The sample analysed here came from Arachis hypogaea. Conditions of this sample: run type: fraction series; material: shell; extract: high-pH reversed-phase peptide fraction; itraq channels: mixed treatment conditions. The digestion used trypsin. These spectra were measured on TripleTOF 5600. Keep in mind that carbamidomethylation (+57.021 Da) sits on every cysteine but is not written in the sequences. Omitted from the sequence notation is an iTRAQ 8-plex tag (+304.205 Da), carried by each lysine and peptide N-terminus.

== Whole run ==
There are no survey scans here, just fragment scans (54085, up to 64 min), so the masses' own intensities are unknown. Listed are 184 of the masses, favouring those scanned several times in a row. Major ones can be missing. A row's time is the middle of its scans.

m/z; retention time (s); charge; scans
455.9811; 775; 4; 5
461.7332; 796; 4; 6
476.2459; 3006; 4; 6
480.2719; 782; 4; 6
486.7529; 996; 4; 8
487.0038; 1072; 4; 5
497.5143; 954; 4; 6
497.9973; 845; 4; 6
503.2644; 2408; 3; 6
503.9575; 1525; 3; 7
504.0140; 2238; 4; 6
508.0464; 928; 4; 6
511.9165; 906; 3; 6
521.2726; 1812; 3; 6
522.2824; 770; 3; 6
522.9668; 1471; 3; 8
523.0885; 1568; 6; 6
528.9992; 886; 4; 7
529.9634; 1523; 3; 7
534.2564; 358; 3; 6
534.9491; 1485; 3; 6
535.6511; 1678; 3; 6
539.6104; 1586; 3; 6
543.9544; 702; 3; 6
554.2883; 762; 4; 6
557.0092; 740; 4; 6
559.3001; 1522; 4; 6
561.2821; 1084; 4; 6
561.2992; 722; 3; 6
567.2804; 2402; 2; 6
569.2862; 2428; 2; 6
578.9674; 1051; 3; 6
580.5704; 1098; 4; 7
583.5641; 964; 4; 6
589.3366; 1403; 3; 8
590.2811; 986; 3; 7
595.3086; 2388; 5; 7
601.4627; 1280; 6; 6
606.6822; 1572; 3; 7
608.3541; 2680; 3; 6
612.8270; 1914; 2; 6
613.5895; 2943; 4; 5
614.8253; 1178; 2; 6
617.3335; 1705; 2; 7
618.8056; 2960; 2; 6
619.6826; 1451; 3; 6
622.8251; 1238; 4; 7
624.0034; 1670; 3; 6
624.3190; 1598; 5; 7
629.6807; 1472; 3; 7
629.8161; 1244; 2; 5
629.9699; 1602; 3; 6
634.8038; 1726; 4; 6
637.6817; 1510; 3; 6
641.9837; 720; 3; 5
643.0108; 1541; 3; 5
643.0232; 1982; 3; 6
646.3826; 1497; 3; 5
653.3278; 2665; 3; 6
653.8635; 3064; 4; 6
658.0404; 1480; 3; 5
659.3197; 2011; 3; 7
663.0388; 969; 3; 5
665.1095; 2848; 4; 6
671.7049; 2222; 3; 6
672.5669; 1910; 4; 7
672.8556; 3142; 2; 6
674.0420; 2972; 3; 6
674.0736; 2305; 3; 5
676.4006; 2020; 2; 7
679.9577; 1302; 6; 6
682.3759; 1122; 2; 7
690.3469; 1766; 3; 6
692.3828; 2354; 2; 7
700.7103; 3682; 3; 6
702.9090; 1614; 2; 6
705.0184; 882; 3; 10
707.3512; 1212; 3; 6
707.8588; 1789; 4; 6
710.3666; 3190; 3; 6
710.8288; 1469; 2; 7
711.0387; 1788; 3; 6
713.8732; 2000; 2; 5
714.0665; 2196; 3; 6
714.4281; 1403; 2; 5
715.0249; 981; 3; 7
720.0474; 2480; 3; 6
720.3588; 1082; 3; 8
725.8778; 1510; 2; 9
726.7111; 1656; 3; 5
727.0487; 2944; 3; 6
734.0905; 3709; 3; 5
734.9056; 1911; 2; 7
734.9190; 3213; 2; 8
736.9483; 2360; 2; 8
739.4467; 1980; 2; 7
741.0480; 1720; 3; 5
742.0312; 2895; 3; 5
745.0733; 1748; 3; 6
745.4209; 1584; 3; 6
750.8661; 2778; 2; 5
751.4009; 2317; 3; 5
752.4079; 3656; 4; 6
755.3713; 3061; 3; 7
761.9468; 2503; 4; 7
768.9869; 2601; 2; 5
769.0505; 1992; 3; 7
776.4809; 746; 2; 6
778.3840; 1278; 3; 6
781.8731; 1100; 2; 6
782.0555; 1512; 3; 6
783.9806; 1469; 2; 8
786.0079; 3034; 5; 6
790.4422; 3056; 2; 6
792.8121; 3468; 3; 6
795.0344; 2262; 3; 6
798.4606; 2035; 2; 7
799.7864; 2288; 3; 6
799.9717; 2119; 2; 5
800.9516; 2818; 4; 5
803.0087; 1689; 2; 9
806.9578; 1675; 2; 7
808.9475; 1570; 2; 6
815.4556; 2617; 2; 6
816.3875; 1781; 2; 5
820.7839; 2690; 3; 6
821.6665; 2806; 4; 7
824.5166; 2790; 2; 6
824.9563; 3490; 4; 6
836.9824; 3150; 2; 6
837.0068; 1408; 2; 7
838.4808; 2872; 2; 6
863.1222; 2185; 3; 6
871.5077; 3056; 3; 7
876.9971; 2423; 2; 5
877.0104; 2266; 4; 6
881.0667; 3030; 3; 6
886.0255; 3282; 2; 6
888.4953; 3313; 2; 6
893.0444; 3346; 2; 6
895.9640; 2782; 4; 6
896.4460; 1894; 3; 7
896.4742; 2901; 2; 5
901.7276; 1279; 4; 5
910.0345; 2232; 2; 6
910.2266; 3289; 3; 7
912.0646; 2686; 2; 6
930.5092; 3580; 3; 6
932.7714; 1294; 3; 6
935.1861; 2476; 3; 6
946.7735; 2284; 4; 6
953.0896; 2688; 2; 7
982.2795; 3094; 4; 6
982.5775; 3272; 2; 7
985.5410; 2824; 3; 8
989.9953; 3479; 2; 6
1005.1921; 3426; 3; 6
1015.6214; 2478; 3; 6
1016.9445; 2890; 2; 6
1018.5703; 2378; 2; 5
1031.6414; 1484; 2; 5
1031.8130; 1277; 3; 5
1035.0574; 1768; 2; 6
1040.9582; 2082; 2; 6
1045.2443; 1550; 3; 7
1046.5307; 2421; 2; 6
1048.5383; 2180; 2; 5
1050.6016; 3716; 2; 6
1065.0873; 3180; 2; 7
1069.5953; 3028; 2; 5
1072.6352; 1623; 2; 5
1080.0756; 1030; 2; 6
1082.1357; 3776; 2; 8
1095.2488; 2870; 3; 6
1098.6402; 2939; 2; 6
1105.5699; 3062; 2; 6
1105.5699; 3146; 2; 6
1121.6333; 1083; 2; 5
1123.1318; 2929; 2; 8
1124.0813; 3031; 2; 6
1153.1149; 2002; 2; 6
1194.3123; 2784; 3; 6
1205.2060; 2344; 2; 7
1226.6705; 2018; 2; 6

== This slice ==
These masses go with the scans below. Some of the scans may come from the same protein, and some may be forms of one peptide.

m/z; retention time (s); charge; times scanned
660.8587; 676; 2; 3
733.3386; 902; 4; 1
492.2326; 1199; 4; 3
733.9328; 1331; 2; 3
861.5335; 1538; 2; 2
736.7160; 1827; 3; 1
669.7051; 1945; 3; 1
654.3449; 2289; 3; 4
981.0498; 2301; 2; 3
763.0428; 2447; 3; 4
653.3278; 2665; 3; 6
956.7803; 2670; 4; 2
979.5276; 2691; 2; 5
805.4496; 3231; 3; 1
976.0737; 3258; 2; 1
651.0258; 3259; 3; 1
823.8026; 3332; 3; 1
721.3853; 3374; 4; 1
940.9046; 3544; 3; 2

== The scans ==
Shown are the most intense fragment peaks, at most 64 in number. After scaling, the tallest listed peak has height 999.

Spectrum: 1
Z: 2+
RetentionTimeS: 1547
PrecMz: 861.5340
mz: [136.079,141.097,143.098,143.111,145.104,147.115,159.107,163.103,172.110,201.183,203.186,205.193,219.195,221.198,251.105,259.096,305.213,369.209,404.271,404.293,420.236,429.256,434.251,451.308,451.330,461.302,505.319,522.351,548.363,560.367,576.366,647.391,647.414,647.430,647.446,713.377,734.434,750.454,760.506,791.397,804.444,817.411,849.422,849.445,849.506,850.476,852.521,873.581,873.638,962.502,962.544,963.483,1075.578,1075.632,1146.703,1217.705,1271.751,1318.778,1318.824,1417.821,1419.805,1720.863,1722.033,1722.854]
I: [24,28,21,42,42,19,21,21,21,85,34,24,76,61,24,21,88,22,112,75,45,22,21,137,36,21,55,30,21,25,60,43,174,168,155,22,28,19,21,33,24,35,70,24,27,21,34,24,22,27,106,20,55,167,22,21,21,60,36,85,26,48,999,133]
Proposed peptide: VTAASDLIPVK
Assignment confidence: 0.99
Alternative assignments: none found
From: Pectinesterase (Ahy_B06g080590, A0A444YIK7)
Assignments: 1075.632 [b8], 647.446 [y3], 962.544 [b7], 305.213 [tag ion], 576.366 [b3], 1318.778 [y10], 852.521 [p-H2O++], 734.434 [b5], 1146.703 [y8], 548.363 [a3], 1271.751 [b10]

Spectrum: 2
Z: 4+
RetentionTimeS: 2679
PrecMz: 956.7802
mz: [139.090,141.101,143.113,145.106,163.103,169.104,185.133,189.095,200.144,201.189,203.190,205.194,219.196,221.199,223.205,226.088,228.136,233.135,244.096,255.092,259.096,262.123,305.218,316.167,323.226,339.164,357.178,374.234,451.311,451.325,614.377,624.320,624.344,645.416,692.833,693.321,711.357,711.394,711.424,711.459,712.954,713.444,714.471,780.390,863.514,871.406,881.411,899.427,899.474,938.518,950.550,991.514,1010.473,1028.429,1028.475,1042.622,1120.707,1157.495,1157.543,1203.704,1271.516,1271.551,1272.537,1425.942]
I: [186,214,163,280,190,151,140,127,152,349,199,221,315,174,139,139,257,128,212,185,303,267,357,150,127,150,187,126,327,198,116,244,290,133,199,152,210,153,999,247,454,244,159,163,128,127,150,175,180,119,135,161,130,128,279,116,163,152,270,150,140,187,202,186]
Proposed peptide: STMSSTEENLENIAIFNVDPALKPYK
Assignment confidence: 0.90
Alternative assignments: none found
From: a variant or close relative of 1,4-alpha-glucan-branching enzyme 1, chloroplastic/amyloplastic (Ahy_A07g034846, A0A445CD40)
Assignments: 711.424 [y3], 712.954 [y7++], 624.344 [b3], 1028.475 [b7], 1157.543 [b8], 711.357 [b4], 451.325 [y1], 1271.551 [b9], 899.427 [b6], 780.390 [b5-H2O], 714.471 [internal PALK], 881.411 [b6-H2O], 950.550 [y11++], 1010.473 [b7-H2O], 614.377 [y2], 1042.622 [y13++]

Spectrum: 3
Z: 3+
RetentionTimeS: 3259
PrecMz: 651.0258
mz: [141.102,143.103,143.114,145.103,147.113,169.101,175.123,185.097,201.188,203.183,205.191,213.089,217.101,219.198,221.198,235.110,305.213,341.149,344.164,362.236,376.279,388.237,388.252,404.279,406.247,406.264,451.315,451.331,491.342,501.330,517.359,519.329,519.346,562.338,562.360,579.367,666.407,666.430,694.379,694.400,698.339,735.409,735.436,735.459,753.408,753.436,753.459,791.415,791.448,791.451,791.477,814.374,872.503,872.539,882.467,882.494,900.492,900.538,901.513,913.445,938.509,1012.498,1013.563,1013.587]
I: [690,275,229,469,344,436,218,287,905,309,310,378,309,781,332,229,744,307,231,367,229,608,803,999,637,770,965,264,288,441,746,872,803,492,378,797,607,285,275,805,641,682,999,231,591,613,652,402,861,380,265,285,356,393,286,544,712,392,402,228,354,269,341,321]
Proposed peptide: TIFSFIFPDQK
Assignment confidence: 0.99
Alternative assignments: none found
From: Mitochondrial outer membrane protein porin (Ahy_A05g025777, A0A445D9G4)
Assignments: 735.436 [b4-H2O], 451.315 [y1], 694.400 [y3], 519.346 [b2], 579.367 [y2], 406.264 [b1], 900.492 [b5], 753.436 [b4], 666.407 [b3], 882.494 [b5-H2O], 562.338 [y2-NH3], 501.330 [b2-H2O], 791.451 [y4], 938.509 [y5], 1013.587 [b6], 491.342 [a2]

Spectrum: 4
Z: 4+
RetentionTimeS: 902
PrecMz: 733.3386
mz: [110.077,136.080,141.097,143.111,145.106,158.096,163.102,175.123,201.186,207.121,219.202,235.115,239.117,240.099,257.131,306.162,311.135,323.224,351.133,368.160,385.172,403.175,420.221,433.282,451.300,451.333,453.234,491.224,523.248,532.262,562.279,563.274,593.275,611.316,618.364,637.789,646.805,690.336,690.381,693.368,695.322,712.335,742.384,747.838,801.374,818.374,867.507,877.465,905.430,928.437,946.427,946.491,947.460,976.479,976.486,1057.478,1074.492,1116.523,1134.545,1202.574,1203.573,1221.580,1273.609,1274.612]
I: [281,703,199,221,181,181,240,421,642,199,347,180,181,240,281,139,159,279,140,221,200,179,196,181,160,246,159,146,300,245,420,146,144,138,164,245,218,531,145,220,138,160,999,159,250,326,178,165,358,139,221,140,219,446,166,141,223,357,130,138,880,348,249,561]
Proposed peptide: QGHDYASASAMAYAQQQQQAANMR
Assignment confidence: 0.99
Alternative assignments: none found
From: Calcium homeostasis endoplasmic reticulum protein (Ahy_B08g089546, A0A444XY72)
Assignments: 742.384 [b4], 1203.573 [b9-H2O], 1274.612 [b10-H2O], 690.336 [y6], 976.479 [b6], 562.279 [y5], 905.430 [b5], 1116.523 [b8-H2O], 1221.580 [b9], 523.248 [b7-H2O++], 801.374 [y7-NH3], 1273.609 [y11], 532.262 [b7++], 1074.492 [y9], 646.805 [b10++], 403.175 [y3-NH3], 712.335 [b11++], 747.838 [b12++], 491.224 [internal YAQQ], 593.275 [y10-NH3++], 1057.478 [y9-NH3], 306.162 [y2], 1202.574 [y10], 1134.545 [b8]

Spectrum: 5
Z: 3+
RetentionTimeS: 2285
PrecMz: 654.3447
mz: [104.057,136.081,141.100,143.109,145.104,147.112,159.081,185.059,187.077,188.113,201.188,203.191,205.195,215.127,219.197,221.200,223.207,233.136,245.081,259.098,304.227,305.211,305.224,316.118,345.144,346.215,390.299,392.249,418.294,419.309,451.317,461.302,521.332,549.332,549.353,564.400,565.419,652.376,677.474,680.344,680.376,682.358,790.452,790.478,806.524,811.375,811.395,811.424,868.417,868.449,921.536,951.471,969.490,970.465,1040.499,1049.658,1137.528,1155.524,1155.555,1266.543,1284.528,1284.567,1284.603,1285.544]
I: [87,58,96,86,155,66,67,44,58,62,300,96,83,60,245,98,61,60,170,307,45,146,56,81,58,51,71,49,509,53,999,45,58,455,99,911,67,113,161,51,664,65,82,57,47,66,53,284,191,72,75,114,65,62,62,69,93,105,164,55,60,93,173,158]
Proposed peptide: LMMMGTADEIIK
Assignment confidence: 0.99
Alternative assignments: none found
From: Ubiquitin carboxyl-terminal hydrolase (UCH6, M4T4B0)
Assignments: 451.317 [y1], 564.400 [y2], 680.376 [b3], 418.294 [b1], 549.332 [b2], 811.424 [b4], 1284.603 [b9], 1155.555 [b8], 677.474 [y3], 305.211 [tag ion], 951.471 [b6-H2O], 652.376 [a3], 1137.528 [b8-H2O], 868.449 [b5], 390.299 [a1], 969.490 [b6], 521.332 [a2], 806.524 [y4]

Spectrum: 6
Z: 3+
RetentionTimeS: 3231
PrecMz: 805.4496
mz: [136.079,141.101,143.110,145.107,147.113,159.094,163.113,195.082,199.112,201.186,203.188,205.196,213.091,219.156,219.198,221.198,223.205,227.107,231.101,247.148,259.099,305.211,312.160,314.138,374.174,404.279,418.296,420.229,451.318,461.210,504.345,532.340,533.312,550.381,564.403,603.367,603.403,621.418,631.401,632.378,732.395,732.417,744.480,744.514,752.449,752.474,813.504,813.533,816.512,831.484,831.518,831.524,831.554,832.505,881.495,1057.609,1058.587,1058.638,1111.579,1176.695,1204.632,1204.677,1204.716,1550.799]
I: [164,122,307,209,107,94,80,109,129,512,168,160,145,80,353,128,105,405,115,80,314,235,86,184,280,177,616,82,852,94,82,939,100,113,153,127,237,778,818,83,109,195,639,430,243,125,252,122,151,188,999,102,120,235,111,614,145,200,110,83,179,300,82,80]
Proposed peptide: INVLSPEFVETEMGLK
Assignment confidence: 0.99
Alternative assignments: none found
From: Enoyl reductase (ER) domain-containing protein (Ahy_B10g103403, A0A444X3N3)
Assignments: 532.340 [b2], 451.318 [y1], 631.401 [b3], 621.418 [y3], 744.480 [b4], 418.296 [b1], 1057.609 [b7], 1204.677 [b8], 813.504 [b5-H2O], 603.403 [a3], 305.211 [tag ion], 564.403 [y2], 752.474 [y4], 881.495 [y5], 1111.579 [y7], 831.524 [b5], 504.345 [a2]

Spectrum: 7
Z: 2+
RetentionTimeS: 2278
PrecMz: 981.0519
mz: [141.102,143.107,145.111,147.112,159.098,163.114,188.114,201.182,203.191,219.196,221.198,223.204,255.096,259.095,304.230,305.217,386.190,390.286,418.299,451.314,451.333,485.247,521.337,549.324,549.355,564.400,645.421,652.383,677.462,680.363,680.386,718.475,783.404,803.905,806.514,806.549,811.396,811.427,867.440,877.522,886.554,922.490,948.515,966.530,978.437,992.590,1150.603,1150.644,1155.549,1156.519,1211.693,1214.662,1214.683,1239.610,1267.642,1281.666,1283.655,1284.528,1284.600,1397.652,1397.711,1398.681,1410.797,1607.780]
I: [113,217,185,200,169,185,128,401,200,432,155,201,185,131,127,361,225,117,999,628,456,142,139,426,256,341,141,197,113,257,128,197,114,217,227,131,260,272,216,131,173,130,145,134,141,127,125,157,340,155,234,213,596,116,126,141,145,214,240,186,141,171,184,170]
The same neutral mass as scan 5, at another charge and at about the same time. The peaks in common include scan 5's b1, b3, b4, b8, b9, y1, y2 and y4.
Proposed peptide: LMMMGTADEIIK
Assignment confidence: 0.99
Alternative assignments: none found
From: Ubiquitin carboxyl-terminal hydrolase (UCH6, M4T4B0)
Assignments: 418.299 [b1], 451.314 [y1], 564.400 [y2], 1155.549 [b8], 811.427 [b4], 1284.600 [b9], 806.514 [y4], 652.383 [a3], 1397.652 [b10], 1150.644 [y8], 521.337 [a2], 680.386 [b3], 992.590 [y6]

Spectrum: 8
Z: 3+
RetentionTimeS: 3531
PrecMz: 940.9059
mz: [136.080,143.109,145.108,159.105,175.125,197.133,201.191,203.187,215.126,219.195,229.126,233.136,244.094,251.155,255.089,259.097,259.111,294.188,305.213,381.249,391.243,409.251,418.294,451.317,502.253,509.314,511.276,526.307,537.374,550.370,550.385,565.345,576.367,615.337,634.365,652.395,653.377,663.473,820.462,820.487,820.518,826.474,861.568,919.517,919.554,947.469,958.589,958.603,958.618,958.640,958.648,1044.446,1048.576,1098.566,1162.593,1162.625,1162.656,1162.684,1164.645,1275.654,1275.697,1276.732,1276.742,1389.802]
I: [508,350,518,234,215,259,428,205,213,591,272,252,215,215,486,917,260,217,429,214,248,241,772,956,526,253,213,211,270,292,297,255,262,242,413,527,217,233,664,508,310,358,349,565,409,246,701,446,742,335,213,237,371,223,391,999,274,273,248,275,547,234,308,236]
Proposed peptide: LFSPAVENILVLDFPPTIVK
Assignment confidence: 0.99
Alternative assignments: none found
From: Stress-response A/B barrel domain-containing protein (Ahy_A03g017002, A0A445E527)
Assignments: 451.317 [y1], 418.294 [b1], 958.618 [y6], 652.395 [b3], 820.487 [b5], 305.213 [tag ion], 919.554 [b6], 861.568 [y5], 550.385 [y2], 537.374 [a2], 663.473 [y3]

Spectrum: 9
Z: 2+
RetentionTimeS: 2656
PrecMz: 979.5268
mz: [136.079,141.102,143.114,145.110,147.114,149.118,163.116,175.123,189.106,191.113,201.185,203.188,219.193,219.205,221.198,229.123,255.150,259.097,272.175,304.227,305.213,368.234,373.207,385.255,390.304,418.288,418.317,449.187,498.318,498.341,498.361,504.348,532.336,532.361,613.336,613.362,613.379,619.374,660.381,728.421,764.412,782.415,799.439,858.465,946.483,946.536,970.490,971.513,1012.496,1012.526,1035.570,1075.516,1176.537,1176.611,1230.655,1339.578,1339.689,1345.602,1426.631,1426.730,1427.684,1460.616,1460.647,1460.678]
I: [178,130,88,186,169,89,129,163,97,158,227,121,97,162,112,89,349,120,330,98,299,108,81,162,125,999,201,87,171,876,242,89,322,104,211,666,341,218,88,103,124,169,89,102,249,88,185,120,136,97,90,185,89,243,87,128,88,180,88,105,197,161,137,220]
Proposed peptide: INSYTEFADDILPR
Assignment confidence: 0.99
Alternative assignments: none found
From: 1,4-alpha-glucan-branching enzyme 1, chloroplastic/amyloplastic (Ahy_A07g034846, A0A445CD40)
Assignments: 498.341 [y4], 613.362 [y5], 255.150 [y2-NH3], 272.175 [y2], 532.336 [b2], 305.213 [tag ion], 946.483 [y8], 1176.611 [y10], 1460.678 [b10], 619.374 [b3], 970.490 [p-H2O++], 782.415 [y7-NH3], 385.255 [y3], 390.304 [a1], 764.412 [b4-H2O], 368.234 [y3-NH3], 1012.526 [b6], 504.348 [a2], 799.439 [y7], 1230.655 [b8]

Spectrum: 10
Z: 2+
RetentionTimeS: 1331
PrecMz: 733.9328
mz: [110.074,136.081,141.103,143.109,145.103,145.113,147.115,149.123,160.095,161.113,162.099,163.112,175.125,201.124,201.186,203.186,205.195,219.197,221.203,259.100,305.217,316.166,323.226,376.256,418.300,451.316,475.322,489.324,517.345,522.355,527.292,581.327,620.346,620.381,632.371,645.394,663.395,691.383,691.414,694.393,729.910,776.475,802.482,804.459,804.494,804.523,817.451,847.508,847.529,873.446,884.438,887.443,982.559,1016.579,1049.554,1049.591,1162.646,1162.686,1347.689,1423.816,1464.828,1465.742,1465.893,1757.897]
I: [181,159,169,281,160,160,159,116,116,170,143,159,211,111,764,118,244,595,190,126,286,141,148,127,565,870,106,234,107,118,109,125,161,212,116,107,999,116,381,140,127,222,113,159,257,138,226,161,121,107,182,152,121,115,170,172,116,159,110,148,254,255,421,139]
Proposed peptide: LAMAIPDK
Assignment confidence: 0.98
Alternative assignments: none found
From: 1,4-alpha-glucan-branching enzyme 1, chloroplastic/amyloplastic (Ahy_A07g034846, A0A445CD40)
Assignments: 663.395 [y3], 451.316 [y1], 418.300 [b1], 691.414 [b4], 804.494 [b5], 776.475 [y4], 620.381 [b3], 1049.591 [y7], 847.529 [y5], 1016.579 [b7], 645.394 [y3-H2O]

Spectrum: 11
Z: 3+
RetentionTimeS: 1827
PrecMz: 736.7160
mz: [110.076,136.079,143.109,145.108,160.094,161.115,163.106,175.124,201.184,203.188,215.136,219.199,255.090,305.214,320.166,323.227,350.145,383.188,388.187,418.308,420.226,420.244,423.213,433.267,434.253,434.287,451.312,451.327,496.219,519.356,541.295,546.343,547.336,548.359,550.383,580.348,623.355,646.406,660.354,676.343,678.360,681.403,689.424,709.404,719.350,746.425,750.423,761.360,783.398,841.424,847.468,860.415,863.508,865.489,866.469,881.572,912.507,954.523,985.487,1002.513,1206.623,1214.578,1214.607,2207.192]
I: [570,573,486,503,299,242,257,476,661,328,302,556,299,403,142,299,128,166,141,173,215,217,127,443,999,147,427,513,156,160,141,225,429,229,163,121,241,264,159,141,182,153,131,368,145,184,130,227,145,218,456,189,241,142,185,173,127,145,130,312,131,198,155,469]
Proposed peptide: EIVSNFPDHEIYATLR
Assignment confidence: 0.99
Alternative assignments: none found
From: GBF-interacting protein 1 N-terminal domain-containing protein (Ahy_B04g069756, A0A444ZDI8)
Assignments: 434.253 [b1], 847.468 [b5], 547.336 [b2], 646.406 [b3], 623.355 [y5], 1214.607 [y10], 865.489 [y7], 1206.623 [b8]

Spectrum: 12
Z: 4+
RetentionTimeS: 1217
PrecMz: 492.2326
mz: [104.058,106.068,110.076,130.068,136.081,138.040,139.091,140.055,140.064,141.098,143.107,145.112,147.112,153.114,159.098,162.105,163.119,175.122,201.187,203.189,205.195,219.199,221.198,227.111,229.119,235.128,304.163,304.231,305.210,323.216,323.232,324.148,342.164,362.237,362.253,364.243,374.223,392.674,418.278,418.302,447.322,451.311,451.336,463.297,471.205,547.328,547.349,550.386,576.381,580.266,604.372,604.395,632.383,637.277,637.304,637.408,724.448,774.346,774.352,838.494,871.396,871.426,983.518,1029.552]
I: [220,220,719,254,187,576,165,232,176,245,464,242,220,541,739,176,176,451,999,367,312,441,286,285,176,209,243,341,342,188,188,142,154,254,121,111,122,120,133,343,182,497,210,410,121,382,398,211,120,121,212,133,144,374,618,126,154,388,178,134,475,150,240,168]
Proposed peptide: none found

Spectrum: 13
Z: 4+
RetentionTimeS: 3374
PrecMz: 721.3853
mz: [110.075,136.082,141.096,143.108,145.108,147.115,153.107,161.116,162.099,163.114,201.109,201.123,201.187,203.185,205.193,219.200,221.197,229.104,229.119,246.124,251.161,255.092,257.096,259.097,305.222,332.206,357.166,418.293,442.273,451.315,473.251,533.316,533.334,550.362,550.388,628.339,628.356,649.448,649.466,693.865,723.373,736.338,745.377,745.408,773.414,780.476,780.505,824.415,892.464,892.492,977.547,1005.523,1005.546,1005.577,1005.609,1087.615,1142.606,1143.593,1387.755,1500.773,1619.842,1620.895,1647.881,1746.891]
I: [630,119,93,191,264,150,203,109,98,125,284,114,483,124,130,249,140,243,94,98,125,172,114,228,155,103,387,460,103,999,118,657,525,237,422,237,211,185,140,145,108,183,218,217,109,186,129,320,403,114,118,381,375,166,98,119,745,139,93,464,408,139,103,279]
Proposed peptide: IDPDFIHLMGGFVPMQMVVK
Assignment confidence: 0.99
Alternative assignments: none found
From: Enoyl reductase (ER) domain-containing protein (Ahy_B10g103403, A0A444X3N3)
Assignments: 451.315 [y1], 1142.606 [b7], 533.316 [b2], 1500.773 [b11], 418.293 [b1], 550.388 [y2], 1619.842 [a12], 892.464 [b5], 1005.546 [b6], 824.415 [b12++], 1746.891 [b13], 745.408 [b4], 628.356 [b8++], 649.448 [y3], 693.865 [b9++], 780.505 [y4], 977.547 [a6], 723.373 [internal PDFIHL], 1647.881 [b12]

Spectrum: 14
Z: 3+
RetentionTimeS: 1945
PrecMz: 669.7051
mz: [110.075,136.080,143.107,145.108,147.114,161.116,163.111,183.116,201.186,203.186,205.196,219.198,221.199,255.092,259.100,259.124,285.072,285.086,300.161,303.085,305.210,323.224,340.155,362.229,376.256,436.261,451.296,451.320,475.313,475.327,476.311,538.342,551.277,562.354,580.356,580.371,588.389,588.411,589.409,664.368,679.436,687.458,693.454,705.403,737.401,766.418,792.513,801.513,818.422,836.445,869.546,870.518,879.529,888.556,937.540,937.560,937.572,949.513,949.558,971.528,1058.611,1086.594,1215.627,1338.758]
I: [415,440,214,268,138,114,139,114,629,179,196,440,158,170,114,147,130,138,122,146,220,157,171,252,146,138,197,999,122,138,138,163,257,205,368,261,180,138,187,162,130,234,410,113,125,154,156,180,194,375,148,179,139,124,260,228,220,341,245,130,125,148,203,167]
Proposed peptide: MDLTAIHEVLEK
Assignment confidence: 0.99
Alternative assignments: none found
From: non-specific serine/threonine protein kinase (Ahy_B03g064101, A0A444ZYU5)
Assignments: 451.320 [y1], 693.454 [y3], 836.445 [b5], 580.356 [y2], 551.277 [b2], 562.354 [y2-H2O], 1215.627 [b8], 818.422 [b5-H2O], 664.368 [b3], 792.513 [y4], 1086.594 [b7], 436.261 [b1], 1058.611 [y6], 705.403 [b10-H2O++]

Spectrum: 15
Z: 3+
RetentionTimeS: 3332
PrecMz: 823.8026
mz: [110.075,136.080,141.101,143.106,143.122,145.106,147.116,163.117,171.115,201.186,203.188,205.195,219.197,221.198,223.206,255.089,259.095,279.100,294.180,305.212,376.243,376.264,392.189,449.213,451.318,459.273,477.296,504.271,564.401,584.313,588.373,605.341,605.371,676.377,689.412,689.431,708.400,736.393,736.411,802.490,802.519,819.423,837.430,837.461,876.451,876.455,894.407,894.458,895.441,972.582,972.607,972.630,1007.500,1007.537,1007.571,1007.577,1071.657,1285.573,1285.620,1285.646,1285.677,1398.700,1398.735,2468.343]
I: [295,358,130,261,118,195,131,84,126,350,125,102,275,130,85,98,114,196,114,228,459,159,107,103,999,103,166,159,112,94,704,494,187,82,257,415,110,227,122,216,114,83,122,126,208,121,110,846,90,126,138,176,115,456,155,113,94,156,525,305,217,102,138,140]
Proposed peptide: ATQMTGIYDLVAVLTHK
Assignment confidence: 0.99
Alternative assignments: none found
From: Ubiquitin carboxyl-terminal hydrolase (UCH6, M4T4B0)
Assignments: 451.318 [y1], 894.458 [b6], 588.373 [y2], 376.243 [b1], 1007.537 [b7], 689.431 [y3], 1285.646 [b9], 305.212 [tag ion], 736.393 [b4], 477.296 [b2], 972.607 [y6], 1398.735 [b10], 837.430 [b5], 876.455 [b6-H2O], 802.519 [y4], 708.400 [a4], 819.423 [b5-H2O]

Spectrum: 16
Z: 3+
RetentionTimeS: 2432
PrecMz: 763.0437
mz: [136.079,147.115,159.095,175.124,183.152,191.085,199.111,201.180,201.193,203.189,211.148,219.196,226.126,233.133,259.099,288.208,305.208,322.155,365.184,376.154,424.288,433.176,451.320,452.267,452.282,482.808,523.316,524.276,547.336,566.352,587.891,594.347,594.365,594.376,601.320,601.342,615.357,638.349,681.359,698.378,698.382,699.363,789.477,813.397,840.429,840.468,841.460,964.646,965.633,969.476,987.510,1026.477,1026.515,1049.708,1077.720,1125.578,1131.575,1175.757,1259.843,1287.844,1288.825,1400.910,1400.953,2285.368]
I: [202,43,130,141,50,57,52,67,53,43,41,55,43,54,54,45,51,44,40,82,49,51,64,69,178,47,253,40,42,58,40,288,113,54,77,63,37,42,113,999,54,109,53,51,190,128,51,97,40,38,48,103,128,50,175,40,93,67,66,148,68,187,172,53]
Proposed peptide: FAAPYDGVYWDPPLSER
Assignment confidence: 0.99
Alternative assignments: none found
From: 1,4-alpha-glucan-branching enzyme 1, chloroplastic/amyloplastic (Ahy_A07g034846, A0A445CD40)
Assignments: 594.347 [b3], 523.316 [b2], 452.282 [b1], 1026.515 [b7], 681.359 [y6-NH3], 601.320 [y5], 566.352 [a3], 698.382 [y6], 813.397 [y7], 305.208 [tag ion], 424.288 [a1], 1125.578 [b8], 969.476 [b6]

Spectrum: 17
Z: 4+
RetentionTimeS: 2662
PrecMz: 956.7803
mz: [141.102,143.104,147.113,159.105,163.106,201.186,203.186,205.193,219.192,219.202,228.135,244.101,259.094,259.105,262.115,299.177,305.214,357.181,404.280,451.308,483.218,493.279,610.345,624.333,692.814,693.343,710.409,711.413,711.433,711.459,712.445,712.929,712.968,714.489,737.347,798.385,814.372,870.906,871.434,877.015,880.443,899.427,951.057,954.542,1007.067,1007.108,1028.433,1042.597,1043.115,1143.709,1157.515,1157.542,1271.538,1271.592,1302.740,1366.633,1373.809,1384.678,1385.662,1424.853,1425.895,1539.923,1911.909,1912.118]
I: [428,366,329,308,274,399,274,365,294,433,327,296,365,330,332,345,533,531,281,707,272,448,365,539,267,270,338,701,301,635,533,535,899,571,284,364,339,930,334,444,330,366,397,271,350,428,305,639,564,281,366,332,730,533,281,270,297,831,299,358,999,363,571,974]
The same precursor as scan 2 and at about the same time. Shared peaks include that scan's b3, b6, b8, y3 and y7++.
Proposed peptide: STMSSTEENLENIAIFNVDPALKPYK
Assignment confidence: 0.90
Alternative assignments: none found
From: a variant or close relative of 1,4-alpha-glucan-branching enzyme 1, chloroplastic/amyloplastic (Ahy_A07g034846, A0A445CD40)
Assignments: 712.968 [y7++], 1384.678 [b10], 624.333 [b3], 305.214 [tag ion], 1271.592 [b9], 877.015 [y10++], 1007.108 [y12++], 899.427 [b6], 798.385 [b5], 1539.923 [y8], 299.177 [y2-NH3++], 1157.542 [b8], 711.433 [y3], 693.343 [b4-H2O], 1366.633 [b10-H2O]

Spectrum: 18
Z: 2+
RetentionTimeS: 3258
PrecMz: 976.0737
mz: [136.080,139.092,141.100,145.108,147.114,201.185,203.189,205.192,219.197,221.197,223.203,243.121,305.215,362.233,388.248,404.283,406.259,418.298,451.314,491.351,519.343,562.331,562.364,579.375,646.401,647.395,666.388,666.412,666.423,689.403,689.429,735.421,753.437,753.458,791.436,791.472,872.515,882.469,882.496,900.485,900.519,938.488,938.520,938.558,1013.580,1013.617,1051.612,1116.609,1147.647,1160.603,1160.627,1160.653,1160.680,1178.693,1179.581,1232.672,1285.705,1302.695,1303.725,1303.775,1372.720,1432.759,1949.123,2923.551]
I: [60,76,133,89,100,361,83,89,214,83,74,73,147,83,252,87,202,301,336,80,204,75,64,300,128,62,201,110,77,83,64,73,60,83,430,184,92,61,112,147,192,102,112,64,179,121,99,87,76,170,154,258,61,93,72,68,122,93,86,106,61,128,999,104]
The same neutral mass as scan 3, at another charge and at about the same time. Shared peaks include scan 3's b1, b2, b3, b4, b6, y1, y2 and y5.
Proposed peptide: TIFSFIFPDQK
Assignment confidence: 0.99
Alternative assignments: none found
From: Mitochondrial outer membrane protein porin (Ahy_A05g025777, A0A445D9G4)
Assignments: 451.314 [y1], 579.375 [y2], 1160.653 [b7], 519.343 [b2], 406.259 [b1], 900.519 [b5], 791.472 [y4], 1013.580 [b6], 1432.759 [y9], 1285.705 [y8], 882.496 [b5-H2O], 938.520 [y5], 666.412 [b3], 1051.612 [y6], 872.515 [a5], 491.351 [a2], 735.421 [b4-H2O], 1372.720 [b9], 753.437 [b4]

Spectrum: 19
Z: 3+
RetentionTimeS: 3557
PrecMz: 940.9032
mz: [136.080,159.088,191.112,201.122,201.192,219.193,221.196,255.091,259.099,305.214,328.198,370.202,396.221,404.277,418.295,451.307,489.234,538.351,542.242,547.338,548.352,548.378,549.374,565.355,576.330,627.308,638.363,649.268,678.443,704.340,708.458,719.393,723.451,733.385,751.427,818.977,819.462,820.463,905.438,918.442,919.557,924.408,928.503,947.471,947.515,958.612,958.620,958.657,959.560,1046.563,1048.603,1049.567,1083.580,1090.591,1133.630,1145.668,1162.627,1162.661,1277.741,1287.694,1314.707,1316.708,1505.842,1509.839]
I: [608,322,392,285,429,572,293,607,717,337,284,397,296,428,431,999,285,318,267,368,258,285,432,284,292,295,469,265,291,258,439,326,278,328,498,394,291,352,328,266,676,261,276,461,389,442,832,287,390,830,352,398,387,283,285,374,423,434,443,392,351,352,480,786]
Same precursor as scan 8 and at about the same time. Shared peaks include that scan's b1, b6 and y6.
Proposed peptide: LFSPAVENILVLDFPPTIVK
Assignment confidence: 0.90
Alternative assignments: none found
From: Stress-response A/B barrel domain-containing protein (Ahy_A03g017002, A0A445E527)
Assignments: 958.620 [y6], 919.557 [b6], 418.295 [b1], 1162.627 [b8], 1048.603 [b7], 565.355 [b2]

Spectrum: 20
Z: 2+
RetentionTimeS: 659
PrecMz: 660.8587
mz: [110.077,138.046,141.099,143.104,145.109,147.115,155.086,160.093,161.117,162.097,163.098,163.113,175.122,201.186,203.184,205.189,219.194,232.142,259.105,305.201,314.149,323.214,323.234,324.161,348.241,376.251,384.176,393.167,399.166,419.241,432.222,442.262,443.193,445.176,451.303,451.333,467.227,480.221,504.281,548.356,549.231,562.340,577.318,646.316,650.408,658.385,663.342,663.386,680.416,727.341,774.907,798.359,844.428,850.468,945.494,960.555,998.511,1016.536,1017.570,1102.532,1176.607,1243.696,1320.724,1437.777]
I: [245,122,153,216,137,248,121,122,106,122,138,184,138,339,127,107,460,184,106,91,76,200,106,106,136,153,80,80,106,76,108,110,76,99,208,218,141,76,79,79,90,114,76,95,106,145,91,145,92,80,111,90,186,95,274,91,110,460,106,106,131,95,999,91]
Proposed peptide: ATGELIAEGR
Assignment confidence: 0.90
Alternative assignments: none found
From: Acyl-coenzyme A thioesterase 13 (Ahy_B07g086809, A0A444YAQ7)
Assignments: 945.494 [y9], 232.142 [y2], 376.251 [b1], 658.385 [y6], 432.222 [y4], 960.555 [b7]

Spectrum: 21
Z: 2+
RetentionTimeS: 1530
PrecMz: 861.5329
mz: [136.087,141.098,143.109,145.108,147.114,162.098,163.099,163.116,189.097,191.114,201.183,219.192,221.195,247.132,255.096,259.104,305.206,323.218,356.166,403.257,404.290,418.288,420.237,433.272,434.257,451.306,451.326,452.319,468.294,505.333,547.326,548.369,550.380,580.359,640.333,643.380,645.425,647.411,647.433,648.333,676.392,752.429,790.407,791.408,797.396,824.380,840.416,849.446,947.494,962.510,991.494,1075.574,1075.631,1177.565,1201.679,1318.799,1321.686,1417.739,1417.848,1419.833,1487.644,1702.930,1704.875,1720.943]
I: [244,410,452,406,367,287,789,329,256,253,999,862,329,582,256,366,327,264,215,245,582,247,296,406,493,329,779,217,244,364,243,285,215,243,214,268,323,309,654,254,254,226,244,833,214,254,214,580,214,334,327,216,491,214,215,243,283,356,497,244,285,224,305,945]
Same precursor as scan 1 and at about the same time. Shared peaks include scan 1's b8, y3 and y10.
Proposed peptide: VTAASDLIPVK
Assignment confidence: 0.99
Alternative assignments: none found
From: Pectinesterase (Ahy_B06g080590, A0A444YIK7)
Assignments: 451.326 [y1], 647.433 [y3], 849.446 [b6], 1075.631 [b8], 505.333 [b2], 647.411 [b4], 548.369 [a3], 1318.799 [y10], 550.380 [y2]

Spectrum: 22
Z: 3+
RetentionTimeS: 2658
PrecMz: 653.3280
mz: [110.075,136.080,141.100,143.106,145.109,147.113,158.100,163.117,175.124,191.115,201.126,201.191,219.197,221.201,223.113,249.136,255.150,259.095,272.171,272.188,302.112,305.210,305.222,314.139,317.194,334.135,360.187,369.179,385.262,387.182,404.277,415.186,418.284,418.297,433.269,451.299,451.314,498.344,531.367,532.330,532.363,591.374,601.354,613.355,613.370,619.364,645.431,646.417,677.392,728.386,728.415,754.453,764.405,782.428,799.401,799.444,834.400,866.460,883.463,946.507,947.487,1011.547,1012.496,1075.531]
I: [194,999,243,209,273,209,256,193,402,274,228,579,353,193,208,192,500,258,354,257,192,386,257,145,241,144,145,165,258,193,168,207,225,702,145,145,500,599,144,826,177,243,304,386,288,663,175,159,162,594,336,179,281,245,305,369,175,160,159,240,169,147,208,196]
The same neutral mass as scan 9, in a different charge state and at about the same time. Shared peaks include scan 9's b2, b3, y2, y3, y4, y5 and y7.
Proposed peptide: INSYTEFADDILPR
Assignment confidence: 0.99
Alternative assignments: none found
From: 1,4-alpha-glucan-branching enzyme 1, chloroplastic/amyloplastic (Ahy_A07g034846, A0A445CD40)
Assignments: 532.330 [b2], 418.297 [b1], 619.364 [b3], 498.344 [y4], 728.386 [y6], 255.150 [y2-NH3], 305.210 [tag ion], 799.444 [y7], 272.171 [y2], 601.354 [b3-H2O], 613.370 [y5], 385.262 [y3], 782.428 [b4], 591.374 [a3], 946.507 [y8], 1075.531 [y9], 866.460 [b5-NH3]

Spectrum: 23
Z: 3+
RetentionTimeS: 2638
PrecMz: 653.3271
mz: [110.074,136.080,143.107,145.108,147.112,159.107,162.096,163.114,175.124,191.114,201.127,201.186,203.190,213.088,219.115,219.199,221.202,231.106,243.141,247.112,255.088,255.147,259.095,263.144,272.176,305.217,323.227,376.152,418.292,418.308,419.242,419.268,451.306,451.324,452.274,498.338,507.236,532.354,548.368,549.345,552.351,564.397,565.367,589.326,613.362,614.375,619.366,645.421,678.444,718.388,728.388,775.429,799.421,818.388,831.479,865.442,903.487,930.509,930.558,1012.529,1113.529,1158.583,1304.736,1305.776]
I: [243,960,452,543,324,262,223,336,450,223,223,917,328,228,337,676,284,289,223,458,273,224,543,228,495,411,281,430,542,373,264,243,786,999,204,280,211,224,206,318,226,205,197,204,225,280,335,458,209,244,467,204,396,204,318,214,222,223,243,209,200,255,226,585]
Same precursor as scan 22 and at about the same time. The peaks in common include that scan's b1, b3, y2, y4, y5 and y6.
Proposed peptide: INSYTEFADDILPR
Assignment confidence: 0.99
Alternative assignments: none found
From: 1,4-alpha-glucan-branching enzyme 1, chloroplastic/amyloplastic (Ahy_A07g034846, A0A445CD40)
Assignments: 418.292 [b1], 272.176 [y2], 728.388 [y6], 799.421 [y7], 619.366 [b3], 498.338 [y4], 1158.583 [y10-H2O], 613.362 [y5], 255.147 [y2-NH3], 1012.529 [b6]

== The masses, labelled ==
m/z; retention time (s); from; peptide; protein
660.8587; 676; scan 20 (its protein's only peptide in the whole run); ATGELIAEGR; Acyl-coenzyme A thioesterase 13 (A0A444YAQ7) (rests on one peptide)
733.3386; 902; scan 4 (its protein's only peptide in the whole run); QGHDYASASAMAYAQQQQQAANMR; Calcium homeostasis endoplasmic reticulum protein (A0A444XY72) (rests on one peptide)
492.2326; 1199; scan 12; unknown; -
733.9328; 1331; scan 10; LAMAIPDK; 1,4-alpha-glucan-branching enzyme 1, chloroplastic/amyloplastic (A0A445CD40)
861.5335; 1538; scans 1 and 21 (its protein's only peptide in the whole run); VTAASDLIPVK; Pectinesterase (A0A444YIK7) (rests on one peptide)
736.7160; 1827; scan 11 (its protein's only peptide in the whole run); EIVSNFPDHEIYATLR; GBF-interacting protein 1 N-terminal domain-containing protein (A0A444ZDI8) (rests on one peptide)
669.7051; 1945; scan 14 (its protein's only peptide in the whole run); MDLTAIHEVLEK; non-specific serine/threonine protein kinase (A0A444ZYU5) (rests on one peptide)
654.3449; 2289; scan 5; LMMMGTADEIIK; UCH6
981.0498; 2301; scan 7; LMMMGTADEIIK; UCH6
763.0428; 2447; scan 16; FAAPYDGVYWDPPLSER; 1,4-alpha-glucan-branching enzyme 1, chloroplastic/amyloplastic (A0A445CD40)
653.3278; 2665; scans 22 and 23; INSYTEFADDILPR; 1,4-alpha-glucan-branching enzyme 1, chloroplastic/amyloplastic (A0A445CD40)
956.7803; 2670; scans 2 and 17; STMSSTEENLENIAIFNVDPALKPYK; a variant or close relative of 1,4-alpha-glucan-branching enzyme 1, chloroplastic/amyloplastic (A0A445CD40)
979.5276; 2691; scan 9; INSYTEFADDILPR; 1,4-alpha-glucan-branching enzyme 1, chloroplastic/amyloplastic (A0A445CD40)
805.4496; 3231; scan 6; INVLSPEFVETEMGLK; Enoyl reductase (ER) domain-containing protein (A0A444X3N3)
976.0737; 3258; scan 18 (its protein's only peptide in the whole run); TIFSFIFPDQK; Mitochondrial outer membrane protein porin (A0A445D9G4) (rests on one peptide)
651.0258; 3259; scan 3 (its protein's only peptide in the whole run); TIFSFIFPDQK; Mitochondrial outer membrane protein porin (A0A445D9G4) (rests on one peptide)
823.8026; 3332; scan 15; ATQMTGIYDLVAVLTHK; UCH6
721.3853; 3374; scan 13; IDPDFIHLMGGFVPMQMVVK; Enoyl reductase (ER) domain-containing protein (A0A444X3N3)
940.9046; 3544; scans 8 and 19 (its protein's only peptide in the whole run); LFSPAVENILVLDFPPTIVK; Stress-response A/B barrel domain-containing protein (A0A445E527) (rests on one peptide)

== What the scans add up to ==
- Scans 2, 9, 10, 16, 17, 22 and 23: 4 peptides of 1,4-alpha-glucan-branching enzyme 1, chloroplastic/amyloplastic (Ahy_A07g034846, A0A445CD40) or of its close relatives.
- Scans 5, 7 and 15: 2 peptides of Ubiquitin carboxyl-terminal hydrolase (UCH6, M4T4B0). These scans cover residues 68-79 and 404-420 of its 480 residues.
- Scans 6 and 13: 2 peptides of Enoyl reductase (ER) domain-containing protein (Ahy_B10g103403, A0A444X3N3). These scans cover residues 227-262 of its 668 residues.